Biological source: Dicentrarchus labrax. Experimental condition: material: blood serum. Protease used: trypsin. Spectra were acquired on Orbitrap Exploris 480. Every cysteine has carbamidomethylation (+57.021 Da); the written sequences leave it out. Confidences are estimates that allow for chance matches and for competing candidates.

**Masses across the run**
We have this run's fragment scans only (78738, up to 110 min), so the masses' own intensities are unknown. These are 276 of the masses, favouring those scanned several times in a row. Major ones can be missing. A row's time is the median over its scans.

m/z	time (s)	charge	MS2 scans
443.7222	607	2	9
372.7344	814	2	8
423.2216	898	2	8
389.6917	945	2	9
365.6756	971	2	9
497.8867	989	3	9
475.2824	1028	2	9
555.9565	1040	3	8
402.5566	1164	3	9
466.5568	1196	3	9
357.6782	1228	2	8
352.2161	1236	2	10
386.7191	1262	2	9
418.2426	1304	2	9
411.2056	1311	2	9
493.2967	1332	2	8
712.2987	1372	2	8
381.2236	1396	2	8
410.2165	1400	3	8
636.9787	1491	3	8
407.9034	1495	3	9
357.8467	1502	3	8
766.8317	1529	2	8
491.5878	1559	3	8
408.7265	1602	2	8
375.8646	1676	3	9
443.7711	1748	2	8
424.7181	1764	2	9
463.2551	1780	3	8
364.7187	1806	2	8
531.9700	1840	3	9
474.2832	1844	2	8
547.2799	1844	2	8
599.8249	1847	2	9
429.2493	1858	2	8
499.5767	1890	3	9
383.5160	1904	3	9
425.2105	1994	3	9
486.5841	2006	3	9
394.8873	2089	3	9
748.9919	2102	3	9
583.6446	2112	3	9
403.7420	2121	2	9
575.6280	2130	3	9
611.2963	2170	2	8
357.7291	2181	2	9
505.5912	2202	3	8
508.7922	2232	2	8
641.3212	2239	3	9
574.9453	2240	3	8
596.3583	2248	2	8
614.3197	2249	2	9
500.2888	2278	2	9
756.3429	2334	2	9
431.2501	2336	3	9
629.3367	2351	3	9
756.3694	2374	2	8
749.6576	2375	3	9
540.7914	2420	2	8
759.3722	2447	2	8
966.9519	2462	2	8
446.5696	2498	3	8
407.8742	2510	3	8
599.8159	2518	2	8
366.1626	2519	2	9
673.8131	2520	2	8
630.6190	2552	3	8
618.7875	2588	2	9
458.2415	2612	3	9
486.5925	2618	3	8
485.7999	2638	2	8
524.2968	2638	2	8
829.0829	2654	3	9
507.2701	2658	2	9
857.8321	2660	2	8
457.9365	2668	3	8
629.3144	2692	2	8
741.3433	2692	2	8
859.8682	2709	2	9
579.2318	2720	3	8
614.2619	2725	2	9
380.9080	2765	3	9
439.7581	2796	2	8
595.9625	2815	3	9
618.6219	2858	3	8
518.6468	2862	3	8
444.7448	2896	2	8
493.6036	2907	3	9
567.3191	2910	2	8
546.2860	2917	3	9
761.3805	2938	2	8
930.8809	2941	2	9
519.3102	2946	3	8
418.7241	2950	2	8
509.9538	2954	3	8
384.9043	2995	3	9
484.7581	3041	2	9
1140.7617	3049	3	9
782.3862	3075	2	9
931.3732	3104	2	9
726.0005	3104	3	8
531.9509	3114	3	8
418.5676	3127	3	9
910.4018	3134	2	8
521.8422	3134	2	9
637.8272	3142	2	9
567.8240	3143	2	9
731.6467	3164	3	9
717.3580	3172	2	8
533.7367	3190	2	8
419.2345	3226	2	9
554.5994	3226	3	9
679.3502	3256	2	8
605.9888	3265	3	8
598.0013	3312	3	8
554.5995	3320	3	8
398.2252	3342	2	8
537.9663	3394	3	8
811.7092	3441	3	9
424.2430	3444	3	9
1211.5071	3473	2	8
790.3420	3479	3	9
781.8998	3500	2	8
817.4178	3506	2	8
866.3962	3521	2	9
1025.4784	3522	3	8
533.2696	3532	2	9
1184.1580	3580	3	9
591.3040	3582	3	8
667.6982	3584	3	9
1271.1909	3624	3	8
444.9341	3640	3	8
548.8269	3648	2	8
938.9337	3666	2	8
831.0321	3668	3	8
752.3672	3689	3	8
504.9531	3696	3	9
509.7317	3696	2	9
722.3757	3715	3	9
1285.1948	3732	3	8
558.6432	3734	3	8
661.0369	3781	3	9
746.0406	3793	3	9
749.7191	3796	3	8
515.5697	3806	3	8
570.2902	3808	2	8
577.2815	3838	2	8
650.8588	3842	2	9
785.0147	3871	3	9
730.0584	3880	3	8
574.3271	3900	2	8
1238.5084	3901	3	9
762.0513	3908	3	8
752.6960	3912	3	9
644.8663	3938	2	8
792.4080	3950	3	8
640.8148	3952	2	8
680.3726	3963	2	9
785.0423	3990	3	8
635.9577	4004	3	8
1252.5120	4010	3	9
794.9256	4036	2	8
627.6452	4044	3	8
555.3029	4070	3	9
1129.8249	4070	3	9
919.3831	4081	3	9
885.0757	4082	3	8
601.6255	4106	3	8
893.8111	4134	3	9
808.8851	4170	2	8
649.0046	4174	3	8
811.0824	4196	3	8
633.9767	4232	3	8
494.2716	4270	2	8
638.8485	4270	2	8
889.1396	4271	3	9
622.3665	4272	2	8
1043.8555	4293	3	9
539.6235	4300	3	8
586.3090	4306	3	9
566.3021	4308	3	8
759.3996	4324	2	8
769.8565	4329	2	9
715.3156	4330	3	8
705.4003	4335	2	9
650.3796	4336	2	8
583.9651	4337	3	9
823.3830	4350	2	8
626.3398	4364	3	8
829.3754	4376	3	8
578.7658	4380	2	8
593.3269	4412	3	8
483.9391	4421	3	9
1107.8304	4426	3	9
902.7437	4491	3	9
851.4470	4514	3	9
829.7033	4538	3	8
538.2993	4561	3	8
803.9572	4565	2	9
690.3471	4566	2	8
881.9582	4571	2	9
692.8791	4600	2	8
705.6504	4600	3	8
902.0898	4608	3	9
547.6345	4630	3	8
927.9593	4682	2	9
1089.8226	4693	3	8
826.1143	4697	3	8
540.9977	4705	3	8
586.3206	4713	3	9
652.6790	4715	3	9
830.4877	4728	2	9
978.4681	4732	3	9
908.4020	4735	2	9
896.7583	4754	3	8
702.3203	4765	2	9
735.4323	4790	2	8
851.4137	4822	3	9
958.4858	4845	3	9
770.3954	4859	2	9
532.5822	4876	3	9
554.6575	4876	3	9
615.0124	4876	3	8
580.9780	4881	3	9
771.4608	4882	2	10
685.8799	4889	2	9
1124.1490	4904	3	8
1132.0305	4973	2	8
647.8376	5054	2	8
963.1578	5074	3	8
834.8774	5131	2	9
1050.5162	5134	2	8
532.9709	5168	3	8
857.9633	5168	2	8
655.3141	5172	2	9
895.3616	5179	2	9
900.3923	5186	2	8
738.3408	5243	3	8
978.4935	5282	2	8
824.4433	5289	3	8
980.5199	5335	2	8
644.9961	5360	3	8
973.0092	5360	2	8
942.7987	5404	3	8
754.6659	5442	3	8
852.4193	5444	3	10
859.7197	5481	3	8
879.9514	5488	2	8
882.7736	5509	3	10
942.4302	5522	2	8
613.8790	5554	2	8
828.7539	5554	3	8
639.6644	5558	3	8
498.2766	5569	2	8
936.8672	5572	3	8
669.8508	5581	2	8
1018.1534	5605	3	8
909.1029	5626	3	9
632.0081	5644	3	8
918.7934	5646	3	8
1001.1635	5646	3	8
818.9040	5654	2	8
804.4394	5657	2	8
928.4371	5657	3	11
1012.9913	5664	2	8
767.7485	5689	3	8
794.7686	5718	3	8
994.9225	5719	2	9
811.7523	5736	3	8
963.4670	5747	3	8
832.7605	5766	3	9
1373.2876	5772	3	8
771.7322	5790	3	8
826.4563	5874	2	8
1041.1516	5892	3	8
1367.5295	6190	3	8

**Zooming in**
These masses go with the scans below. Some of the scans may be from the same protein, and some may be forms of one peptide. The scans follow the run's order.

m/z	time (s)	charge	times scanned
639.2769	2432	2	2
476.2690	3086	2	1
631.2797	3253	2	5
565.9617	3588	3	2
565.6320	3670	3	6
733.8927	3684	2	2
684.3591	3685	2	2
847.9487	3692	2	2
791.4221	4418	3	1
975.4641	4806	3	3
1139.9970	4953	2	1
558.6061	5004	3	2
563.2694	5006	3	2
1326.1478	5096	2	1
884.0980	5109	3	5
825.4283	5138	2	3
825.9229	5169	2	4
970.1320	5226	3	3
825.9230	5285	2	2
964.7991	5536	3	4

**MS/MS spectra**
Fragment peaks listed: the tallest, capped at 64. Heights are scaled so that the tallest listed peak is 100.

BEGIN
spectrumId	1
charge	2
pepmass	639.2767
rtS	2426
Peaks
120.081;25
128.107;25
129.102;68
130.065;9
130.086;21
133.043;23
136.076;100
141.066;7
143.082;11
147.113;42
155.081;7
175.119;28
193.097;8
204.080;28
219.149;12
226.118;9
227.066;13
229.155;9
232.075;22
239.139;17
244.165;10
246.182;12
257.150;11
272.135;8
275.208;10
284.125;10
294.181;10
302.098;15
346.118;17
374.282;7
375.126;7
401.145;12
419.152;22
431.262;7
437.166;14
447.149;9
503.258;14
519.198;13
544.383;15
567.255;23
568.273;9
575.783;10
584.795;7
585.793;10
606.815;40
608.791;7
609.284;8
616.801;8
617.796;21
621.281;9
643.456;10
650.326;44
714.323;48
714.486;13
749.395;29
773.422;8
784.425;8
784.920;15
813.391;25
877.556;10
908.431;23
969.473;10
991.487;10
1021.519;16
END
Putative peptide: EDGYVFSSAM(ox)R
Confidence: 0.99
Lower-ranked matches: nothing close
Peaks accounted for: 120.081 is immonium F | 136.076 is immonium Y | 175.119 is y1 | 227.066 is b2-18 | 302.098 is b3 | 447.149 is b4-18 | 503.258 is y5-64 | 567.255 is y5 | 650.326 is y6-64 | 714.323 is y6 | 749.395 is y7-64 | 813.391 is y7 | 969.473 is y9-64

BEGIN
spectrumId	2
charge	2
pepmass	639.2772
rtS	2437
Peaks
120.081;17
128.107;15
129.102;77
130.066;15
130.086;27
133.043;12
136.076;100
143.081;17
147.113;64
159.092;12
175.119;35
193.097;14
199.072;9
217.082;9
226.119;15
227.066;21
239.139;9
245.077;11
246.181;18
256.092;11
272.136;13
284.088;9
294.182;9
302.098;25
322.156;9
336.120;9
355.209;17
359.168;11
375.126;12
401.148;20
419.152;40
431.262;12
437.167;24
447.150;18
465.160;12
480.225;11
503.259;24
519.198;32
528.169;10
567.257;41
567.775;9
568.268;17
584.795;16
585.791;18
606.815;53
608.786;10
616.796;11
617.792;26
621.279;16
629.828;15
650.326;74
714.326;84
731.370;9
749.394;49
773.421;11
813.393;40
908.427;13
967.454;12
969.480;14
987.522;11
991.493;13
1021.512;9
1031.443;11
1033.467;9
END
The same precursor as scan 1 and at about the same time. Recurring here: that scan's b3, y1, y5, y6 and y7.
Putative peptide: EDGYVFSSAM(ox)R
Confidence: 0.99
Lower-ranked matches: nothing close
Peaks accounted for: 120.081 is immonium F | 136.076 is immonium Y | 175.119 is y1 | 217.082 is a2 | 227.066 is b2-18 | 245.077 is b2 | 284.088 is b3-18 | 302.098 is b3 | 322.156 is y2 | 336.120 is internal-DGY | 437.167 is a4 | 447.150 is b4-18 | 465.160 is b4 | 480.225 is y4 | 503.259 is y5-64 | 567.257 is y5 | 650.326 is y6-64 | 714.326 is y6 | 749.394 is y7-64 | 813.393 is y7 | 969.480 is y9-64 | 1033.467 is y9

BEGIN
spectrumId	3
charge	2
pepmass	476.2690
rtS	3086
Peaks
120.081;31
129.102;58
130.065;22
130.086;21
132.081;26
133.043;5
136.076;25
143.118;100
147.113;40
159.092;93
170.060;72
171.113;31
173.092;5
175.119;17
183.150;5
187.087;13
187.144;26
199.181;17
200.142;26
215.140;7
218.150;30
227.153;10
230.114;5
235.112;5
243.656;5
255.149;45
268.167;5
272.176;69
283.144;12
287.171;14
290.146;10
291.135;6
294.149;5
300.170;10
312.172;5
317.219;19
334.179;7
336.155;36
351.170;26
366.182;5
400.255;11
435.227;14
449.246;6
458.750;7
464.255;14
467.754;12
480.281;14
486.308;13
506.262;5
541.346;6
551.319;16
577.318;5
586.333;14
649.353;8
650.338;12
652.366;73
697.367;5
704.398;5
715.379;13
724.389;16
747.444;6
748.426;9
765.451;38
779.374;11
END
Putative peptide: WLTAYVAK
Confidence: 0.99
Lower-ranked matches: nothing close
Peaks accounted for: 129.102 is y1-18 | 130.086 is y1-17 | 136.076 is immonium Y | 147.113 is y1 | 159.092 is immonium W | 218.150 is y2 | 272.176 is a2 | 300.170 is b2 | 317.219 is y3 | 334.179 is internal-AYV | 336.155 is internal-TAY | 435.227 is internal-TAYV | 467.754 is precursor-17^2 | 480.281 is y4 | 551.319 is y5 | 652.366 is y6 | 747.444 is y7-18 | 748.426 is y7-17 | 765.451 is y7

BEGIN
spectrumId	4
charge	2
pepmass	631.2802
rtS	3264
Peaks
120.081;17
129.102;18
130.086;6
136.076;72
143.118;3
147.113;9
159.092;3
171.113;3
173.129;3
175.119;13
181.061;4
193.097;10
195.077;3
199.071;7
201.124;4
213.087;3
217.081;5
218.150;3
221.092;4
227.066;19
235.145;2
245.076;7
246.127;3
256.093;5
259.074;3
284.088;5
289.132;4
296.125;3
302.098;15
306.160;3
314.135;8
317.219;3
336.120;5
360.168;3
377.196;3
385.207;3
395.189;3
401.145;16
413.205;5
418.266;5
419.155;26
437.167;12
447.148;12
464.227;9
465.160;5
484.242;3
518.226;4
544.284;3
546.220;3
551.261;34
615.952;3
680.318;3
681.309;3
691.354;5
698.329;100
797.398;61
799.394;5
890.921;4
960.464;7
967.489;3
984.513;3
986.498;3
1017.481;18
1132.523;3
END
Compared with scan 1, the neutral mass is about 15.99 Da lighter. Shared peaks include that scan's b3 and y1. Shifted by that mass: scan 1's y5 to 551.261, y6 to 698.329, y7 to 797.398.
Putative peptide: EDGYVFSSAMR
Confidence: 0.99
Lower-ranked matches: nothing close
Peaks accounted for: 120.081 is immonium F | 136.076 is immonium Y | 175.119 is y1 | 193.097 is internal-GY-28 | 217.081 is a2 | 221.092 is internal-GY | 227.066 is b2-18 | 245.076 is b2 | 284.088 is b3-18 | 289.132 is y2-17 | 302.098 is b3 | 306.160 is y2 | 336.120 is internal-DGY | 360.168 is y3-17 | 377.196 is y3 | 437.167 is a4 | 447.148 is b4-18 | 464.227 is y4 | 465.160 is b4 | 546.220 is b5-18 | 551.261 is y5 | 680.318 is y6-18 | 681.309 is y6-17 | 698.329 is y6 | 797.398 is y7 | 960.464 is y8 | 1017.481 is y9

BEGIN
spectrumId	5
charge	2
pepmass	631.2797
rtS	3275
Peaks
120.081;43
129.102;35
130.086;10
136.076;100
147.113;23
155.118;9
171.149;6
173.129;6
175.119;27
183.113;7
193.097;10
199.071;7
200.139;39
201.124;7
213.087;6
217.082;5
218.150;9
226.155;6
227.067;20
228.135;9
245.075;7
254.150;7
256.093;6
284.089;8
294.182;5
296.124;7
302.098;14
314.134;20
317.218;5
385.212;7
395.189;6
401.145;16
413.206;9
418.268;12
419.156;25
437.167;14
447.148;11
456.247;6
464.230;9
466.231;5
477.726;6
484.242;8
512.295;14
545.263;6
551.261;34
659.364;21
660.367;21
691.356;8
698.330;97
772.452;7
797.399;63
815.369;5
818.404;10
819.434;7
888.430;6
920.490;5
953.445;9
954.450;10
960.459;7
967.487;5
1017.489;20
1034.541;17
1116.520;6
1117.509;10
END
The same precursor as scan 4 and at about the same time. Shared peaks include scan 4's b3, y1, y4, y5, y6, y7, y8 and y9.
Putative peptide: EDGYVFSSAMR
Confidence: 0.99
Lower-ranked matches: nothing close
Peaks accounted for: 120.081 is immonium F | 136.076 is immonium Y | 175.119 is y1 | 217.082 is a2 | 227.067 is b2-18 | 245.075 is b2 | 284.089 is b3-18 | 302.098 is b3 | 447.148 is b4-18 | 464.230 is y4 | 551.261 is y5 | 698.330 is y6 | 797.399 is y7 | 960.459 is y8 | 1017.489 is y9

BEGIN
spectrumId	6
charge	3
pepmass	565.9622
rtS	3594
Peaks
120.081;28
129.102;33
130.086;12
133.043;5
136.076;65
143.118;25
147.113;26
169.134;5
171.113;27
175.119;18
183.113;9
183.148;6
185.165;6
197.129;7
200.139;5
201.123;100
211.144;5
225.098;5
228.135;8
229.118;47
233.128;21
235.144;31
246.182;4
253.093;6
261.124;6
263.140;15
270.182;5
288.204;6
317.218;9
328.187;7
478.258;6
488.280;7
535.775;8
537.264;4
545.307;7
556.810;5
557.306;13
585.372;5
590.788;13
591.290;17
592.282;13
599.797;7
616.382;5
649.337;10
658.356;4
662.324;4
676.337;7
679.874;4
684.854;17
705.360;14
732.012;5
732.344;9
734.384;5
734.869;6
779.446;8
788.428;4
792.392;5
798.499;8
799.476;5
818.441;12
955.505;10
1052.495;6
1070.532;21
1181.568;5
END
Putative peptide: DLVAVQN(deam)HIICDAVK
Confidence: 0.98
Lower-ranked matches: nothing close
Peaks accounted for: 129.102 is y1-18 | 130.086 is y1-17 | 133.043 is immonium C(cam) | 143.118 is internal-VA-28 | 147.113 is y1 | 171.113 is internal-VA | 200.139 is internal-VQ-28 | 201.123 is a2 | 225.098 is internal-N(deam)H-28 | 228.135 is internal-VQ | 229.118 is b2 | 246.182 is y2 | 253.093 is internal-N(deam)H | 270.182 is internal-VAV | 317.218 is y3 | 328.187 is b3 | 478.258 is y8^2 | 535.775 is y9^2 | 590.788 is y10-18^2 | 591.290 is y10-17^2 | 592.282 is y5 | 599.797 is y10^2 | 649.337 is y11^2 | 676.337 is y12-17^2 | 684.854 is y12^2 | 705.360 is y6 | 734.384 is y13^2 | 818.441 is y7 | 955.505 is y8 | 1070.532 is y9 | 1181.568 is y10-17

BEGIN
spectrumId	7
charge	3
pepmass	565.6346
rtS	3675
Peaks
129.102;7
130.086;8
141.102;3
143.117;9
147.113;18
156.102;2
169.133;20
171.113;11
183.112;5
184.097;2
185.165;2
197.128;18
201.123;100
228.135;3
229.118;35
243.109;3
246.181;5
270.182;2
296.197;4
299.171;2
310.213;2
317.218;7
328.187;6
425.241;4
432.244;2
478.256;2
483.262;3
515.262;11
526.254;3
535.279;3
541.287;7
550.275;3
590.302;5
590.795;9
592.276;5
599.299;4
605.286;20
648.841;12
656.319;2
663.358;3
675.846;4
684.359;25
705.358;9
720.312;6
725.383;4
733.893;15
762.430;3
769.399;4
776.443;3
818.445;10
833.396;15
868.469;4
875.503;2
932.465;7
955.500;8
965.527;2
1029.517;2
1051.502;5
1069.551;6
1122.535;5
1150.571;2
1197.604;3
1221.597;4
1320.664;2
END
Relative to scan 6, this peptide measures about 0.98 Da lighter. Recurring here: that scan's y1, y2, y3, y5, y6, y7, y8 and y8^2. Moved by the same mass, divided by the ion's charge: scan 6's y9 to 1069.551, y9^2 to 535.279, y11^2 to 648.841, y12^2 to 684.359, y13^2 to 733.893.
Putative peptide: DLVAVQNHIICDAVK
Confidence: 0.99
Lower-ranked matches: nothing close
Peaks accounted for: 129.102 is y1-18 | 130.086 is y1-17 | 143.117 is internal-VA-28 | 147.113 is y1 | 171.113 is internal-VA | 201.123 is a2 | 228.135 is internal-VQ | 229.118 is b2 | 243.109 is internal-QN | 246.181 is y2 | 270.182 is internal-VAV | 299.171 is internal-AVQ | 317.218 is y3 | 328.187 is b3 | 432.244 is y4 | 478.256 is y8^2 | 535.279 is y9^2 | 590.302 is y10-18^2 | 590.795 is y10-17^2 | 592.276 is y5 | 648.841 is y11^2 | 675.846 is y12-17^2 | 684.359 is y12^2 | 705.358 is y6 | 725.383 is y13-17^2 | 733.893 is y13^2 | 818.445 is y7 | 955.500 is y8 | 1069.551 is y9 | 1197.604 is y10
Another precursor seems to contribute: VPVLDPM(ox)WR/2 at m/z 564.80, with 197.128 is b2 | 296.197 is b3 | 605.286 is y4 | 720.312 is y5 | 833.396 is y6 | 932.465 is y7 | 1029.517 is y8

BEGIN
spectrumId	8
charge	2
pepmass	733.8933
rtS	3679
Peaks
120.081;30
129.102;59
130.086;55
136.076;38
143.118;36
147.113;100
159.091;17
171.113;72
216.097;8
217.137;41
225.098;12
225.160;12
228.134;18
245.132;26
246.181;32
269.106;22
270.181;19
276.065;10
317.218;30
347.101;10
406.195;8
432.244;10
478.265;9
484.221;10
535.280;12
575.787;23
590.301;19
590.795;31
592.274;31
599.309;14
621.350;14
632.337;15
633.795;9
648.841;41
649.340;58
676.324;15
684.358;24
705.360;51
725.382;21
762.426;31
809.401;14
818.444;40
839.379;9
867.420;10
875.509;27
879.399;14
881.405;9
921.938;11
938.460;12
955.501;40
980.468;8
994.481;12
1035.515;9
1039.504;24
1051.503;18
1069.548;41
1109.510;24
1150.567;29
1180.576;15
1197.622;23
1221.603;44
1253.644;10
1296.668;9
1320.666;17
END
Against scan 7, this peptide measures about 228.11 Da lighter. Shared peaks include that scan's y5, y6, y7, y8, y9, y9^2, y11^2 and y12^2.
Putative peptide: VAVQNHIICDAVK
Confidence: 0.99
Lower-ranked matches: nothing close
Peaks accounted for: 129.102 is y1-18 | 130.086 is y1-17 | 143.118 is a2 | 147.113 is y1 | 171.113 is b2 | 228.134 is internal-VQ | 246.181 is y2 | 270.181 is b3 | 276.065 is internal-CD | 317.218 is y3 | 347.101 is internal-CDA | 432.244 is y4 | 535.280 is y9^2 | 575.787 is b10^2 | 590.301 is y10-18^2 | 590.795 is y10-17^2 | 592.274 is y5 | 599.309 is y10^2 | 621.350 is a6 | 648.841 is y11^2 | 649.340 is b6 | 684.358 is y12^2 | 705.360 is y6 | 725.382 is precursor-17^2 | 762.426 is b7 | 818.444 is y7 | 875.509 is b8 | 955.501 is y8 | 1069.548 is y9 | 1150.567 is b10 | 1180.576 is y10-17 | 1221.603 is b11 | 1296.668 is y11 | 1320.666 is b12

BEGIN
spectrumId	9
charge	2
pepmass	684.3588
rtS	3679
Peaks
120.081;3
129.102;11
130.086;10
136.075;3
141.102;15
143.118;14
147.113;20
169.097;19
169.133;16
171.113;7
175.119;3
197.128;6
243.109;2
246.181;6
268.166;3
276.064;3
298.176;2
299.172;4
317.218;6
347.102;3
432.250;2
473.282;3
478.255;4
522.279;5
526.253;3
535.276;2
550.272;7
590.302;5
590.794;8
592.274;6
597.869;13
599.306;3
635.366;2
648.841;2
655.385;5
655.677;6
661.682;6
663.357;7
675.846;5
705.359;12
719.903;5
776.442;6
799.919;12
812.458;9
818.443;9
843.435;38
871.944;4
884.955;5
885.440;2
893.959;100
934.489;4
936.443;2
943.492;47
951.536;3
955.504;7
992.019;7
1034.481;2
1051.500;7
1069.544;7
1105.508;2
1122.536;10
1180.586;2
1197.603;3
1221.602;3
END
Compared with scan 8, the neutral mass is about 99.07 Da lighter. Recurring here: scan 8's y5, y6, y7, y8, y9, y9^2, y10^2 and y11^2. Shifted by that mass: that scan's b3 to 171.113 (b2 here), b6 to 550.272 (b5 here), b7 to 663.357 (b6 here), b8 to 776.442 (b7 here), b10 to 1051.500 (b9 here).
Putative peptide: AVQNHIICDAVK
Confidence: 0.99
Lower-ranked matches: nothing close
Peaks accounted for: 129.102 is y1-18 | 130.086 is y1-17 | 143.118 is a2 | 147.113 is y1 | 171.113 is b2 | 246.181 is y2 | 299.172 is b3 | 317.218 is y3 | 347.102 is internal-CDA | 478.255 is y8^2 | 522.279 is a5 | 526.253 is b9^2 | 535.276 is y9^2 | 550.272 is b5 | 590.302 is y10-18^2 | 590.794 is y10-17^2 | 592.274 is y5 | 599.306 is y10^2 | 635.366 is a6 | 648.841 is y11^2 | 663.357 is b6 | 675.846 is precursor-17^2 | 705.359 is y6 | 776.442 is b7 | 818.443 is y7 | 955.504 is y8 | 1034.481 is b9-17 | 1051.500 is b9 | 1069.544 is y9 | 1105.508 is b10-17 | 1122.536 is b10 | 1180.586 is y10-17 | 1197.603 is y10 | 1221.602 is b11

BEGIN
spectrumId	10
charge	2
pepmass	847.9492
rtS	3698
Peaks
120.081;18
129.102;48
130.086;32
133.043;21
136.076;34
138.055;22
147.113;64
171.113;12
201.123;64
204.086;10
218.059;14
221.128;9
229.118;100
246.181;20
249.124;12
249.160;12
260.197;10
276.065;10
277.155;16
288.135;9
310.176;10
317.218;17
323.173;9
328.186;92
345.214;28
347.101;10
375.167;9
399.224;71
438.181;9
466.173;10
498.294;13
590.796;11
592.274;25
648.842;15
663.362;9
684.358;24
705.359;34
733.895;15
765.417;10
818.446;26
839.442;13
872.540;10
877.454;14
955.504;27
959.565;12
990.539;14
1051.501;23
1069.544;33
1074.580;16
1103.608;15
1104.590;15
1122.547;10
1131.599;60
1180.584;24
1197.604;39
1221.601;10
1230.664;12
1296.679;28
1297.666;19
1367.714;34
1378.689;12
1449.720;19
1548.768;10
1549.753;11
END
The same neutral mass as scan 7, in a different charge state and at about the same time. Shared peaks include scan 7's y6, y7, y8, y9, y10, y11^2, y12^2 and y13^2.
Putative peptide: DLVAVQNHIICDAVK
Confidence: 0.99
Lower-ranked matches: nothing close
Peaks accounted for: 129.102 is y1-18 | 130.086 is y1-17 | 133.043 is immonium C(cam) | 147.113 is y1 | 171.113 is internal-VA | 201.123 is a2 | 229.118 is b2 | 246.181 is y2 | 276.065 is internal-CD | 310.176 is b3-18 | 317.218 is y3 | 328.186 is b3 | 347.101 is internal-CDA | 399.224 is b4 | 498.294 is b5 | 590.796 is y10-17^2 | 592.274 is y5 | 648.842 is y11^2 | 684.358 is y12^2 | 705.359 is y6 | 733.895 is y13^2 | 818.446 is y7 | 839.442 is precursor-17^2 | 877.454 is b8 | 955.504 is y8 | 990.539 is b9 | 1069.544 is y9 | 1103.608 is b10 | 1180.584 is y10-17 | 1197.604 is y10 | 1296.679 is y11 | 1367.714 is y12 | 1378.689 is b12 | 1449.720 is b13 | 1548.768 is b14
Another precursor seems to contribute: FTGCVGDSGSLNAAVLK/2 at m/z 848.42, with 249.124 is b2 | 260.197 is y2 | 466.173 is b4 | 1074.580 is y11 | 1131.599 is y12 | 1230.664 is y13

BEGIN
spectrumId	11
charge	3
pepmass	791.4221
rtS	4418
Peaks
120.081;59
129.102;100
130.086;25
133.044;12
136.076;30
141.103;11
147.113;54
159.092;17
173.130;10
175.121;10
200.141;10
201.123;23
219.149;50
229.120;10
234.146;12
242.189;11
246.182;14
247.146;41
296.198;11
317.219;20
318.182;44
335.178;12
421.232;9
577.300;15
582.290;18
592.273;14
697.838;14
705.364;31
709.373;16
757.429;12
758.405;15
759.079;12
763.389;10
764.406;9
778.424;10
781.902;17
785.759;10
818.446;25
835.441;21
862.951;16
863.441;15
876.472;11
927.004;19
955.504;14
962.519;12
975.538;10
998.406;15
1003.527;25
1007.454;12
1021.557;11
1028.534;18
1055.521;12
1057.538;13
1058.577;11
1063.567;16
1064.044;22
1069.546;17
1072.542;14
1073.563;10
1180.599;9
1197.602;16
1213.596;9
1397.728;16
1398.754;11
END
Putative peptide: VFAM(ox)AKD(me)LVAVQNHIICDAVK
Confidence: 0.45
Lower-ranked matches: VFAM(ox)AK(me)DLVAVQNHIICDAVK [0.40]
The peaks do not settle the modification site.
Fragments explained for the leading candidate: 120.081 is immonium F | 129.102 is y1-18 | 130.086 is y1-17 | 133.044 is immonium C(cam) | 147.113 is y1 | 200.141 is internal-AK | 219.149 is a2 | 246.182 is y2 | 247.146 is b2 | 317.219 is y3 | 318.182 is b3 | 592.273 is y5 | 705.364 is y6 | 709.373 is b13^2 | 785.759 is precursor-17^3 | 818.446 is y7 | 955.504 is y8 | 1028.534 is b18^2 | 1055.521 is b19-17^2 | 1058.577 is b10-18 | 1063.567 is y19^2 | 1064.044 is b19^2 | 1069.546 is y9 | 1197.602 is y10

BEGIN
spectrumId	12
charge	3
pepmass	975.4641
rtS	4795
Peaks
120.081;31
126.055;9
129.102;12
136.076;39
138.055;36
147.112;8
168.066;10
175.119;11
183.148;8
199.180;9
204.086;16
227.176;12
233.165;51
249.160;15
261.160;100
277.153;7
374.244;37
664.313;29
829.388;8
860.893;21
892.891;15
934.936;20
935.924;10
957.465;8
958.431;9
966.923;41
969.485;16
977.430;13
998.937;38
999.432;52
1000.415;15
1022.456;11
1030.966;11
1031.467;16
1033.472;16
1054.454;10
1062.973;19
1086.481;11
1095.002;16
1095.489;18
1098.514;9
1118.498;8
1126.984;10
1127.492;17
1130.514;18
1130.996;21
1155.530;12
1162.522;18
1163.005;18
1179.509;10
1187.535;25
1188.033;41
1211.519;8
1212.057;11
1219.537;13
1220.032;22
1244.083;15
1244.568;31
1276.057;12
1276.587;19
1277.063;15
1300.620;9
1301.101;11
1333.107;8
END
Putative peptide: FLILNAQQPDGM(ox)FREDGYVFSSAM(ox)R
Confidence: 0.90
Lower-ranked matches: nothing close
Peaks accounted for: 120.081 is immonium F | 136.076 is immonium Y | 175.119 is y1 | 233.165 is a2 | 261.160 is b2 | 374.244 is b3 | 860.893 is y15-64^2 | 892.891 is y15^2 | 958.431 is y8-18 | 969.485 is y9-64 | 998.937 is y17^2 | 999.432 is y17^2 13C | 1030.966 is y18-64^2 | 1031.467 is y18-64^2 13C | 1033.472 is y9 | 1054.454 is y18-17^2 | 1062.973 is y18^2 | 1126.984 is y19^2 | 1127.492 is y19^2 13C | 1130.514 is y10-18 | 1162.522 is y20^2 | 1187.535 is y21-64^2 | 1188.033 is y21-64^2 13C | 1219.537 is y21^2 | 1220.032 is y21^2 13C | 1276.057 is y22^2

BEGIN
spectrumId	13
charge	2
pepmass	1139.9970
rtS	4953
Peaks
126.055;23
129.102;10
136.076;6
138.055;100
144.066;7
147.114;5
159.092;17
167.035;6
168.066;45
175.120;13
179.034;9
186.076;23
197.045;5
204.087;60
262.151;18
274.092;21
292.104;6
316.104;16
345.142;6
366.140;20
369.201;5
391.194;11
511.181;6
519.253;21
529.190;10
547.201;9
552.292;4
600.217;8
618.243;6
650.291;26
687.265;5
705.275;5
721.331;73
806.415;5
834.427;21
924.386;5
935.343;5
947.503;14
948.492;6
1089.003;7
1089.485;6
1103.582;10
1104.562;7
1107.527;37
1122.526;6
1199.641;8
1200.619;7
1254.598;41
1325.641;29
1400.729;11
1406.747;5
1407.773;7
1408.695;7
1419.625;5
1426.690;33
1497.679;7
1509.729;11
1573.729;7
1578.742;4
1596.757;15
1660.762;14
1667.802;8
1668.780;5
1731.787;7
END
Putative peptide: AGTDSDASM(ox)TAFCLIAMQESR as its M+1 isotope
Confidence: 0.99
Lower-ranked matches: nothing close
Peaks accounted for: 175.120 is y1 | 262.151 is y2 | 345.142 is b4 | 391.194 is y3 | 519.253 is y4 | 529.190 is b6-18 | 547.201 is b6 | 600.217 is b7-18 | 618.243 is b7 | 650.291 is y5 | 687.265 is b8-18 | 705.275 is b8 | 721.331 is y6 | 834.427 is y7 | 935.343 is b10-18 | 947.503 is y8 | 1107.527 is y9 | 1254.598 is y10 | 1325.641 is y11 | 1408.695 is y12-18 | 1426.690 is y12 | 1509.729 is y13-64 | 1573.729 is y13 | 1596.757 is y14-64 | 1660.762 is y14 | 1667.802 is y15-64 | 1731.787 is y15

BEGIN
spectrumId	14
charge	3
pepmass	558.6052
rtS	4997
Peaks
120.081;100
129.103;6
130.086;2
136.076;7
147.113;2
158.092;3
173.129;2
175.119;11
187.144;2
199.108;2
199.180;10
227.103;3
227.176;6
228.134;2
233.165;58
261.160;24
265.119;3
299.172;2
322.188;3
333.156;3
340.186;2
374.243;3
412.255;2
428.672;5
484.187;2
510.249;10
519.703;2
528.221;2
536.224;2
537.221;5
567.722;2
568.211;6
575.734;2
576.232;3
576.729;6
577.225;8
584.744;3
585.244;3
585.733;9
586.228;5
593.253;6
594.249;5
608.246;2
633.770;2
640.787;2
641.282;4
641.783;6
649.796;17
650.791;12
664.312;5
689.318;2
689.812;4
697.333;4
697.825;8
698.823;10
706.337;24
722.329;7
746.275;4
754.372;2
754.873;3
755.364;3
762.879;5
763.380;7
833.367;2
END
Compared with scan 12, this peptide measures about 1250.58 Da lighter. Recurring here: that scan's b2, b3 and y1. Shifted by that mass, divided by the ion's charge: scan 12's y20^2 to 537.221 (y9^2 here), y21^2 to 594.249 (y10^2 here).
Putative peptide: FLILNAQQPDGMFR and an aluminium ion in place of three protons (+23.958 Da), position not fixed by the fragments
Confidence: 0.90
Lower-ranked matches: nothing close
Peaks accounted for: 120.081 is immonium F | 158.092 is y1-17 | 175.119 is y1 | 199.180 is internal-LI-28 | 227.176 is internal-LI | 228.134 is internal-LN | 233.165 is a2 | 261.160 is b2 | 299.172 is internal-LNA | 322.188 is y2 | 374.243 is b3 | 412.255 is internal-ILNA | 428.672 is y7-18^2 | 510.249 is y4 | 528.221 is y9-18^2 | 537.221 is y9^2 | 585.244 is y10-18^2 | 585.733 is y10-17^2 | 594.249 is y10^2 | 641.783 is y11-18^2 | 650.791 is y11^2 | 698.823 is y12-17^2 | 754.873 is y13-18^2 | 755.364 is y13-17^2

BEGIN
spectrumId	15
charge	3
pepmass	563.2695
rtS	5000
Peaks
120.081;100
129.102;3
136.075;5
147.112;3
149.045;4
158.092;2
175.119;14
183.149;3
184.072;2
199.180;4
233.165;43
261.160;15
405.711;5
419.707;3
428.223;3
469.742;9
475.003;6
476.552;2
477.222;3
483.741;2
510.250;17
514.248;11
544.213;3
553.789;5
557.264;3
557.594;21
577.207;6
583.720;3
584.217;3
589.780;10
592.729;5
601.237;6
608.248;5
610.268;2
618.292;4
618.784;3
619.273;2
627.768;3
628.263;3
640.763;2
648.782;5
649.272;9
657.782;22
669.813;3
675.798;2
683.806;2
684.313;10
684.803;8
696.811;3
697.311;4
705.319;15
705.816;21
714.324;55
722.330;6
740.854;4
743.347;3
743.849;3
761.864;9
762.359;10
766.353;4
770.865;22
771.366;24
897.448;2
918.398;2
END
Relative to scan 14, this peptide measures about 13.99 Da heavier. Recurring here: that scan's b2, y1 and y4. Shifted by that mass, divided by the ion's charge: that scan's y9^2 to 544.213, y10^2 to 601.237, y11^2 to 657.782.
Putative peptide: FLILNAQQPDGMFR plus a calcium ion in place of two protons (+37.947 Da), site not determined
Confidence: 0.90
Lower-ranked matches: nothing close
Peaks accounted for: 120.081 is immonium F | 158.092 is y1-17 | 175.119 is y1 | 233.165 is a2 | 261.160 is b2 | 476.552 is y12^3 | 510.250 is y4 | 514.248 is y13^3 | 544.213 is y9^2 | 557.264 is precursor-18^3 | 557.594 is precursor-17^3 | 592.729 is y10-17^2 | 601.237 is y10^2 | 648.782 is y11-18^2 | 649.272 is y11-17^2 | 657.782 is y11^2 | 705.319 is y12-18^2 | 705.816 is y12-17^2 | 714.324 is y12^2 | 761.864 is y13-18^2 | 762.359 is y13-17^2 | 770.865 is y13^2 | 771.366 is y13^2 13C

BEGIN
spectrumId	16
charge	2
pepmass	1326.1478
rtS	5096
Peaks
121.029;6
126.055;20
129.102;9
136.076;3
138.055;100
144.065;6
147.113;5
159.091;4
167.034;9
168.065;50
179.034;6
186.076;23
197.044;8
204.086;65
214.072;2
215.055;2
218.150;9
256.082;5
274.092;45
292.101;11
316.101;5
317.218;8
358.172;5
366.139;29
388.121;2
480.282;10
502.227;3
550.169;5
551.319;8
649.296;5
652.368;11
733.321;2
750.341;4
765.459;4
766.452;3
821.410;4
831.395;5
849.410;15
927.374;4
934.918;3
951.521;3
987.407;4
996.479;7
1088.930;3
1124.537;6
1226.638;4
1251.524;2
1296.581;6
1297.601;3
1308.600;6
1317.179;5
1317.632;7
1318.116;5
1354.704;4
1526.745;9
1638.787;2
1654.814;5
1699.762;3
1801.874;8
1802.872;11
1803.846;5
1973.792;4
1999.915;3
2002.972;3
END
Putative peptide: KNDGSFTVFQGDQSSTWLTAYVAK as its M+1 isotope
Confidence: 0.99
Lower-ranked matches: nothing close
Peaks accounted for: 129.102 is y1-18 | 136.076 is immonium Y | 147.113 is y1 | 159.091 is immonium W | 218.150 is y2 | 317.218 is y3 | 358.172 is b3 | 480.282 is y4 | 502.227 is b5 | 551.319 is y5 | 649.296 is b6 | 652.368 is y6 | 733.321 is b7-17 | 750.341 is b7 | 765.459 is y7 | 821.410 is a8 | 831.395 is b8-18 | 849.410 is b8 | 951.521 is y8 | 996.479 is b9 | 1124.537 is b10 | 1226.638 is y11 | 1296.581 is b12 | 1354.704 is y12 | 1526.745 is y14 | 1654.814 is y15 | 1699.762 is b16 | 1801.874 is y16 | 1802.872 is y16 13C

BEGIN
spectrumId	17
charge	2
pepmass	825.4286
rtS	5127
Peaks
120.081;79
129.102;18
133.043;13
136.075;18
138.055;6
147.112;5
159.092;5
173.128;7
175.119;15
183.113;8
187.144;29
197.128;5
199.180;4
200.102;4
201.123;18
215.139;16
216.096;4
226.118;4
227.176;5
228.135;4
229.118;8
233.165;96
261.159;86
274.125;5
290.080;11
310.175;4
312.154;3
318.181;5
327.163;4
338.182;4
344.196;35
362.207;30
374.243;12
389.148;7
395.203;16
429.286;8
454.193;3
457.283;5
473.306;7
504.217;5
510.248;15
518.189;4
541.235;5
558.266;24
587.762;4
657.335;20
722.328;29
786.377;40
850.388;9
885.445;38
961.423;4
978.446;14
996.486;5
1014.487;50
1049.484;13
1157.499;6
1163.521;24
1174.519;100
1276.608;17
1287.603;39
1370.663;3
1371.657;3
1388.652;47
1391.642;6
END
Relative to scan 14, this peptide measures about 23.95 Da lighter. The peaks in common include that scan's b2, b3, y1 and y4.
Putative peptide: FLILNAQQPDGMFR
Confidence: 0.99
Lower-ranked matches: nothing close
Peaks accounted for: 120.081 is immonium F | 175.119 is y1 | 233.165 is a2 | 261.159 is b2 | 374.243 is b3 | 510.248 is y4 | 722.328 is y6 | 850.388 is y7 | 961.423 is y8-17 | 978.446 is y8 | 1049.484 is y9 | 1163.521 is y10 | 1276.608 is y11
Another precursor seems to contribute: FLTLCEVEVYGYR/2 at m/z 824.90, with 338.182 is y2 | 362.207 is b3 | 395.203 is y3 | 558.266 is y4 | 657.335 is y5 | 786.377 is y6 | 885.445 is y7 | 1014.487 is y8 | 1174.519 is y9 | 1287.603 is y10 | 1388.652 is y11

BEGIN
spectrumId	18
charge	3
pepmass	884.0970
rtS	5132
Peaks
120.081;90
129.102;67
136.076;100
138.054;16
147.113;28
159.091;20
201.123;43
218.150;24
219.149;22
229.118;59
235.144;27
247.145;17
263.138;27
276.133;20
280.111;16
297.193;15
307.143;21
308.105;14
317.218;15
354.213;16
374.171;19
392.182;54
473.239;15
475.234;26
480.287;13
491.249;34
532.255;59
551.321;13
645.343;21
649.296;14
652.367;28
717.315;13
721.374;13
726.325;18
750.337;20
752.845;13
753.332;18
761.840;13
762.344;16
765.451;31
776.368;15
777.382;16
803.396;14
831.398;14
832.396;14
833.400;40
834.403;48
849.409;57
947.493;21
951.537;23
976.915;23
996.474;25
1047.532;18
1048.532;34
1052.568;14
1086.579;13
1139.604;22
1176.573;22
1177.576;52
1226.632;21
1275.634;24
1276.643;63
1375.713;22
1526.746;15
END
Against scan 3, the neutral mass is about 1698.75 Da heavier. The peaks in common include scan 3's y1, y2, y3, y4, y5, y6 and y7.
Putative peptide: KNDGSFTVFQGDQSSTWLTAYVAK
Confidence: 0.99
Lower-ranked matches: nothing close
Peaks accounted for: 120.081 is immonium F | 129.102 is y1-18 | 136.076 is immonium Y | 147.113 is y1 | 159.091 is immonium W | 201.123 is y2-17 | 218.150 is y2 | 317.218 is y3 | 480.287 is y4 | 551.321 is y5 | 649.296 is b6 | 652.367 is y6 | 750.337 is b7 | 765.451 is y7 | 831.398 is b8-18 | 832.396 is b8-17 | 849.409 is b8 | 951.537 is y8 | 996.474 is b9 | 1052.568 is y9 | 1139.604 is y10 | 1226.632 is y11 | 1526.746 is y14
Another precursor seems to contribute: EVYVVETLGMIGPAKC/2 at m/z 883.45, with 229.118 is b2 | 307.143 is y2 | 392.182 is b3 | 475.234 is y4 | 491.249 is b4 | 532.255 is y5 | 645.343 is y6 | 833.400 is y8 | 1047.532 is y10 | 1176.573 is y11 | 1275.634 is y12

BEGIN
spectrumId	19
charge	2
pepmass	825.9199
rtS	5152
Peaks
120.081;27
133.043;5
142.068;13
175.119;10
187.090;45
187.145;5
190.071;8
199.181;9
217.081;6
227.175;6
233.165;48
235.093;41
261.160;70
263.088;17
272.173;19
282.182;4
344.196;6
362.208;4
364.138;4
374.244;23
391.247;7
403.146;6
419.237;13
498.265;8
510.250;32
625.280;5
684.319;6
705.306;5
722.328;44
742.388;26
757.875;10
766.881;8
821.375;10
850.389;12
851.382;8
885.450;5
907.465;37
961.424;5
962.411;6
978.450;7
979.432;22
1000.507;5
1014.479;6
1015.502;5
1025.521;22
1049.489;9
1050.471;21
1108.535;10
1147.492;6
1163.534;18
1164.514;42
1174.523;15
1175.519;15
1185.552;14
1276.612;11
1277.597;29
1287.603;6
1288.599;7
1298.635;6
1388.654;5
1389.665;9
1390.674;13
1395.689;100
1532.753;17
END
Compared with scan 17, this peptide measures about 0.98 Da heavier. Shared peaks include that scan's b2, b3, y1, y4, y6 and y7. Moved by the same mass: scan 17's y8 to 979.432, y9 to 1050.471, y10 to 1164.514, y11 to 1277.597.
Putative peptide: FLILNAQ(deam)QPDGMFR
Confidence: 0.50
Lower-ranked matches: FLILNAQQ(deam)PDGMFR [0.45]
The peaks do not settle the modification site.
Fragments explained for the leading candidate: 120.081 is immonium F | 175.119 is y1 | 199.181 is internal-LI-28 | 227.175 is internal-LI | 233.165 is a2 | 261.160 is b2 | 374.244 is b3 | 510.250 is y4 | 625.280 is y5 | 705.306 is y6-17 | 722.328 is y6 | 850.389 is y7 | 961.424 is y8-18 | 962.411 is y8-17 | 979.432 is y8 | 1050.471 is y9 | 1147.492 is y10-17 | 1164.514 is y10 | 1277.597 is y11 | 1390.674 is y12

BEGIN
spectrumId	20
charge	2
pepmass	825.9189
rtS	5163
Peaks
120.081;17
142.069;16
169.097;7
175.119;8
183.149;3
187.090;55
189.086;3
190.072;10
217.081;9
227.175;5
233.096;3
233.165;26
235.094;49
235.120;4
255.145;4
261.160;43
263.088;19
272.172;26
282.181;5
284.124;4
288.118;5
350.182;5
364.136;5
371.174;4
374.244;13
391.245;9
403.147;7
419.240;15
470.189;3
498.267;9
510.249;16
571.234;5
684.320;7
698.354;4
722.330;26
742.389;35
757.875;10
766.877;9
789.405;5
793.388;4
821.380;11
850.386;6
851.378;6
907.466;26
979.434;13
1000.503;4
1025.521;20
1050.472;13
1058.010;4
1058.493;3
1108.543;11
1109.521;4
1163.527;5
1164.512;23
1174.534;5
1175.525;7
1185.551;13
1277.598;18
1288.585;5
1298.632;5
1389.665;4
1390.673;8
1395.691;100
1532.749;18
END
Compared with scan 17, the neutral mass is about 0.98 Da heavier. Recurring here: scan 17's b2, b3, y1, y4, y6 and y7. Moved by the same mass: that scan's y8 to 979.434, y9 to 1050.472, y10 to 1164.512, y11 to 1277.598.
Putative peptide: FLILNAQ(deam)QPDGMFR
Confidence: 0.65
Lower-ranked matches: FLILNAQQ(deam)PDGMFR [0.35]
The peaks do not settle the modification site.
Fragments explained for the leading candidate: 120.081 is immonium F | 175.119 is y1 | 233.165 is a2 | 261.160 is b2 | 374.244 is b3 | 470.189 is internal-Q(deam)QPD | 510.249 is y4 | 722.330 is y6 | 850.386 is y7 | 979.434 is y8 | 1050.472 is y9 | 1164.512 is y10 | 1277.598 is y11 | 1390.673 is y12

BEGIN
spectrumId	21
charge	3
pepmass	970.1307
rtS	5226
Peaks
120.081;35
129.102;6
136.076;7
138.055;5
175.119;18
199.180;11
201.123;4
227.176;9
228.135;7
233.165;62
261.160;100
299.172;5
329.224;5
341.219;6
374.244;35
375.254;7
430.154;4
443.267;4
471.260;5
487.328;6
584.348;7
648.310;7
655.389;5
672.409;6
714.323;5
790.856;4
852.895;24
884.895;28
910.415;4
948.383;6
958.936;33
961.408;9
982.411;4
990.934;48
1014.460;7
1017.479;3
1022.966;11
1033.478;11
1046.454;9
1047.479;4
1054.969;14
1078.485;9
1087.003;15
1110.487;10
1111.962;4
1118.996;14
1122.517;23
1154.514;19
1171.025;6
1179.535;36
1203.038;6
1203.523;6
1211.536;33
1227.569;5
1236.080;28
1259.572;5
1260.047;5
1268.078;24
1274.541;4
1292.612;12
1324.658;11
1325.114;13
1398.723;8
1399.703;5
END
Against scan 12, the neutral mass is about 16.00 Da lighter. Shared peaks include that scan's b2, b3, y1 and y9. Moved by the same mass, divided by the ion's charge: scan 12's y15^2 to 884.895, y17^2 to 990.934, y18^2 to 1054.969, y19^2 to 1118.996, y20^2 to 1154.514.
Putative peptide: FLILNAQQPDGMFREDGYVFSSAM(ox)R
Confidence: 0.99
Lower-ranked matches: nothing close
Peaks accounted for: 120.081 is immonium F | 136.076 is immonium Y | 175.119 is y1 | 199.180 is internal-LI-28 | 227.176 is internal-LI | 228.135 is internal-LN | 233.165 is a2 | 261.160 is b2 | 299.172 is internal-LNA | 341.219 is internal-ILN | 374.244 is b3 | 487.328 is b4 | 584.348 is b5-17 | 655.389 is b6-17 | 672.409 is b6 | 714.323 is y6 | 790.856 is y13^2 | 852.895 is y15-64^2 | 884.895 is y15^2 | 958.936 is y17-64^2 | 982.411 is y17-17^2 | 990.934 is y17^2 | 1022.966 is y18-64^2 | 1033.478 is y9 | 1046.454 is y18-17^2 | 1054.969 is y18^2 | 1110.487 is y19-17^2 | 1118.996 is y19^2 | 1122.517 is y20-64^2 | 1154.514 is y20^2 | 1179.535 is y21-64^2 | 1211.536 is y21^2 | 1236.080 is y22-64^2 | 1259.572 is y22-17^2 | 1268.078 is y22^2

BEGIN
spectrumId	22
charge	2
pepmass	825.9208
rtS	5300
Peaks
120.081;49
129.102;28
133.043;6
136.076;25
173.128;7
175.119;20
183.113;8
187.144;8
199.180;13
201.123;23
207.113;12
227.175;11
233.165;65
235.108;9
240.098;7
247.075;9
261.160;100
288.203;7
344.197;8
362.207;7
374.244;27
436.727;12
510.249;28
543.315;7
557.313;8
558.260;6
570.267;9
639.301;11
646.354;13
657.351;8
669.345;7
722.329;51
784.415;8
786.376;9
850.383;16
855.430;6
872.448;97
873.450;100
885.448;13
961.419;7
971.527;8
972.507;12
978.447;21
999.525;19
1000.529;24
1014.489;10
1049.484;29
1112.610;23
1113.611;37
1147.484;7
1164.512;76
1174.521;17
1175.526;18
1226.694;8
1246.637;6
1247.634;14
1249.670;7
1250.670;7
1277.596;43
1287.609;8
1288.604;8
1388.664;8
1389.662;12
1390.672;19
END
Relative to scan 17, the neutral mass is about 0.98 Da heavier. The peaks in common include scan 17's b2, b3, y1, y4, y6, y7, y8 and y9. Moved by the same mass: scan 17's y10 to 1164.512, y11 to 1277.596.
Putative peptide: FLILN(deam)AQQPDGMFR
Confidence: 0.99
Lower-ranked matches: nothing close
Peaks accounted for: 120.081 is immonium F | 175.119 is y1 | 199.180 is internal-LI-28 | 227.175 is internal-LI | 233.165 is a2 | 261.160 is b2 | 374.244 is b3 | 510.249 is y4 | 639.301 is y11^2 | 722.329 is y6 | 850.383 is y7 | 961.419 is y8-17 | 978.447 is y8 | 1049.484 is y9 | 1147.484 is y10-17 | 1164.512 is y10 | 1277.596 is y11 | 1390.672 is y12

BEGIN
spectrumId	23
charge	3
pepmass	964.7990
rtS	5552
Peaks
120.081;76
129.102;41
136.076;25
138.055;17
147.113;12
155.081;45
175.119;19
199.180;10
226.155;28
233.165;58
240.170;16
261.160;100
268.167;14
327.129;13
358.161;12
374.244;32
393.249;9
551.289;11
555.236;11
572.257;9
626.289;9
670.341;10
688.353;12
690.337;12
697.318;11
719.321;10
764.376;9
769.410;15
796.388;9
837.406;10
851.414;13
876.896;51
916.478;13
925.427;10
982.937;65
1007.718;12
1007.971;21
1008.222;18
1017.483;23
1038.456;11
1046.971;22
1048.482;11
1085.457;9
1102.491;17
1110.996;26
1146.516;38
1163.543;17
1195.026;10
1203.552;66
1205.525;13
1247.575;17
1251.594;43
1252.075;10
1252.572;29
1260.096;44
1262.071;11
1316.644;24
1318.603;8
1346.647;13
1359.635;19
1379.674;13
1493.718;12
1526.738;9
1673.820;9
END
Against scan 21, the neutral mass is about 16.00 Da lighter. The peaks in common include scan 21's b2, b3 and y1. Moved by the same mass, divided by the ion's charge: that scan's y9 to 1017.483, y15^2 to 876.896, y17^2 to 982.937, y18^2 to 1046.971, y19^2 to 1110.996.
Putative peptide: FLILNAQQPDGMFREDGYVFSSAMR
Confidence: 0.90
Lower-ranked matches: nothing close
Peaks accounted for: 120.081 is immonium F | 136.076 is immonium Y | 175.119 is y1 | 233.165 is a2 | 261.160 is b2 | 374.244 is b3 | 876.896 is y15^2 | 982.937 is y17^2 | 1017.483 is y9 | 1038.456 is y18-17^2 | 1046.971 is y18^2 | 1102.491 is y19-17^2 | 1110.996 is y19^2 | 1146.516 is y20^2 | 1195.026 is y21-17^2 | 1359.635 is b24^2

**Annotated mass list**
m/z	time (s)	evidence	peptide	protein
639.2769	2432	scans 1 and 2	EDGYVFSSAM(ox)R	Complement C3 (A0A8C4HN87)
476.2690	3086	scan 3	WLTAYVAK	Complement C3 (A0A8C4HN87)
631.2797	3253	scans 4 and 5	EDGYVFSSAMR	Complement C3 (A0A8C4HN87)
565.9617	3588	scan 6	DLVAVQN(deam)HIICDAVK	Complement C3 (A0A8C4HN87)
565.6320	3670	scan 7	DLVAVQNHIICDAVK	Complement C3 (A0A8C4HN87)
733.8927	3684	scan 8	VAVQNHIICDAVK	Complement C3 (A0A8C4HN87)
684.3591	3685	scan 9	AVQNHIICDAVK	Complement C3 (A0A8C4HN87)
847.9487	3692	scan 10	DLVAVQNHIICDAVK	Complement C3 (A0A8C4HN87)
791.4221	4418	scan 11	VFAM(ox)AKD(me)LVAVQNHIICDAVK (site uncertain)	Complement C3 (A0A8C4HN87)
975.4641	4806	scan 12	FLILNAQQPDGM(ox)FREDGYVFSSAM(ox)R	Complement C3 (A0A8C4HN87)
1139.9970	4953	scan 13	AGTDSDASM(ox)TAFCLIAMQESR as its M+1 isotope	Complement C3 (A0A8C4HN87)
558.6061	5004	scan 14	FLILNAQQPDGMFR, carrying an aluminium ion in place of three protons (+23.958 Da) at an undetermined site	Complement C3 (A0A8C4HN87)
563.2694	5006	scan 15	FLILNAQQPDGMFR and a calcium ion in place of two protons (+37.947 Da), position not fixed by the fragments	Complement C3 (A0A8C4HN87)
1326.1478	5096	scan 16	KNDGSFTVFQGDQSSTWLTAYVAK as its M+1 isotope	Complement C3 (A0A8C4HN87)
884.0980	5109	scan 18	KNDGSFTVFQGDQSSTWLTAYVAK	Complement C3 (A0A8C4HN87)
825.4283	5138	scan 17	FLILNAQQPDGMFR	Complement C3 (A0A8C4HN87)
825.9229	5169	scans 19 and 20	FLILNAQ(deam)QPDGMFR (site uncertain)	Complement C3 (A0A8C4HN87)
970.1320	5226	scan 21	FLILNAQQPDGMFREDGYVFSSAM(ox)R	Complement C3 (A0A8C4HN87)
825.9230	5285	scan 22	FLILN(deam)AQQPDGMFR	Complement C3 (A0A8C4HN87)
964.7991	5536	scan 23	FLILNAQQPDGMFREDGYVFSSAMR	Complement C3 (A0A8C4HN87)

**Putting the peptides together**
- Scans 1, 2, 3, 4, 5, 6, 7, 8, 9, 10, 11, 12, 13, 14, 15, 16, 17, 18, 19, 20, 21, 22 and 23: 10 peptides of Complement C3 (LOC127354389, A0A8C4HN87). These scans cover residues 1045-1135 of its 1641 residues.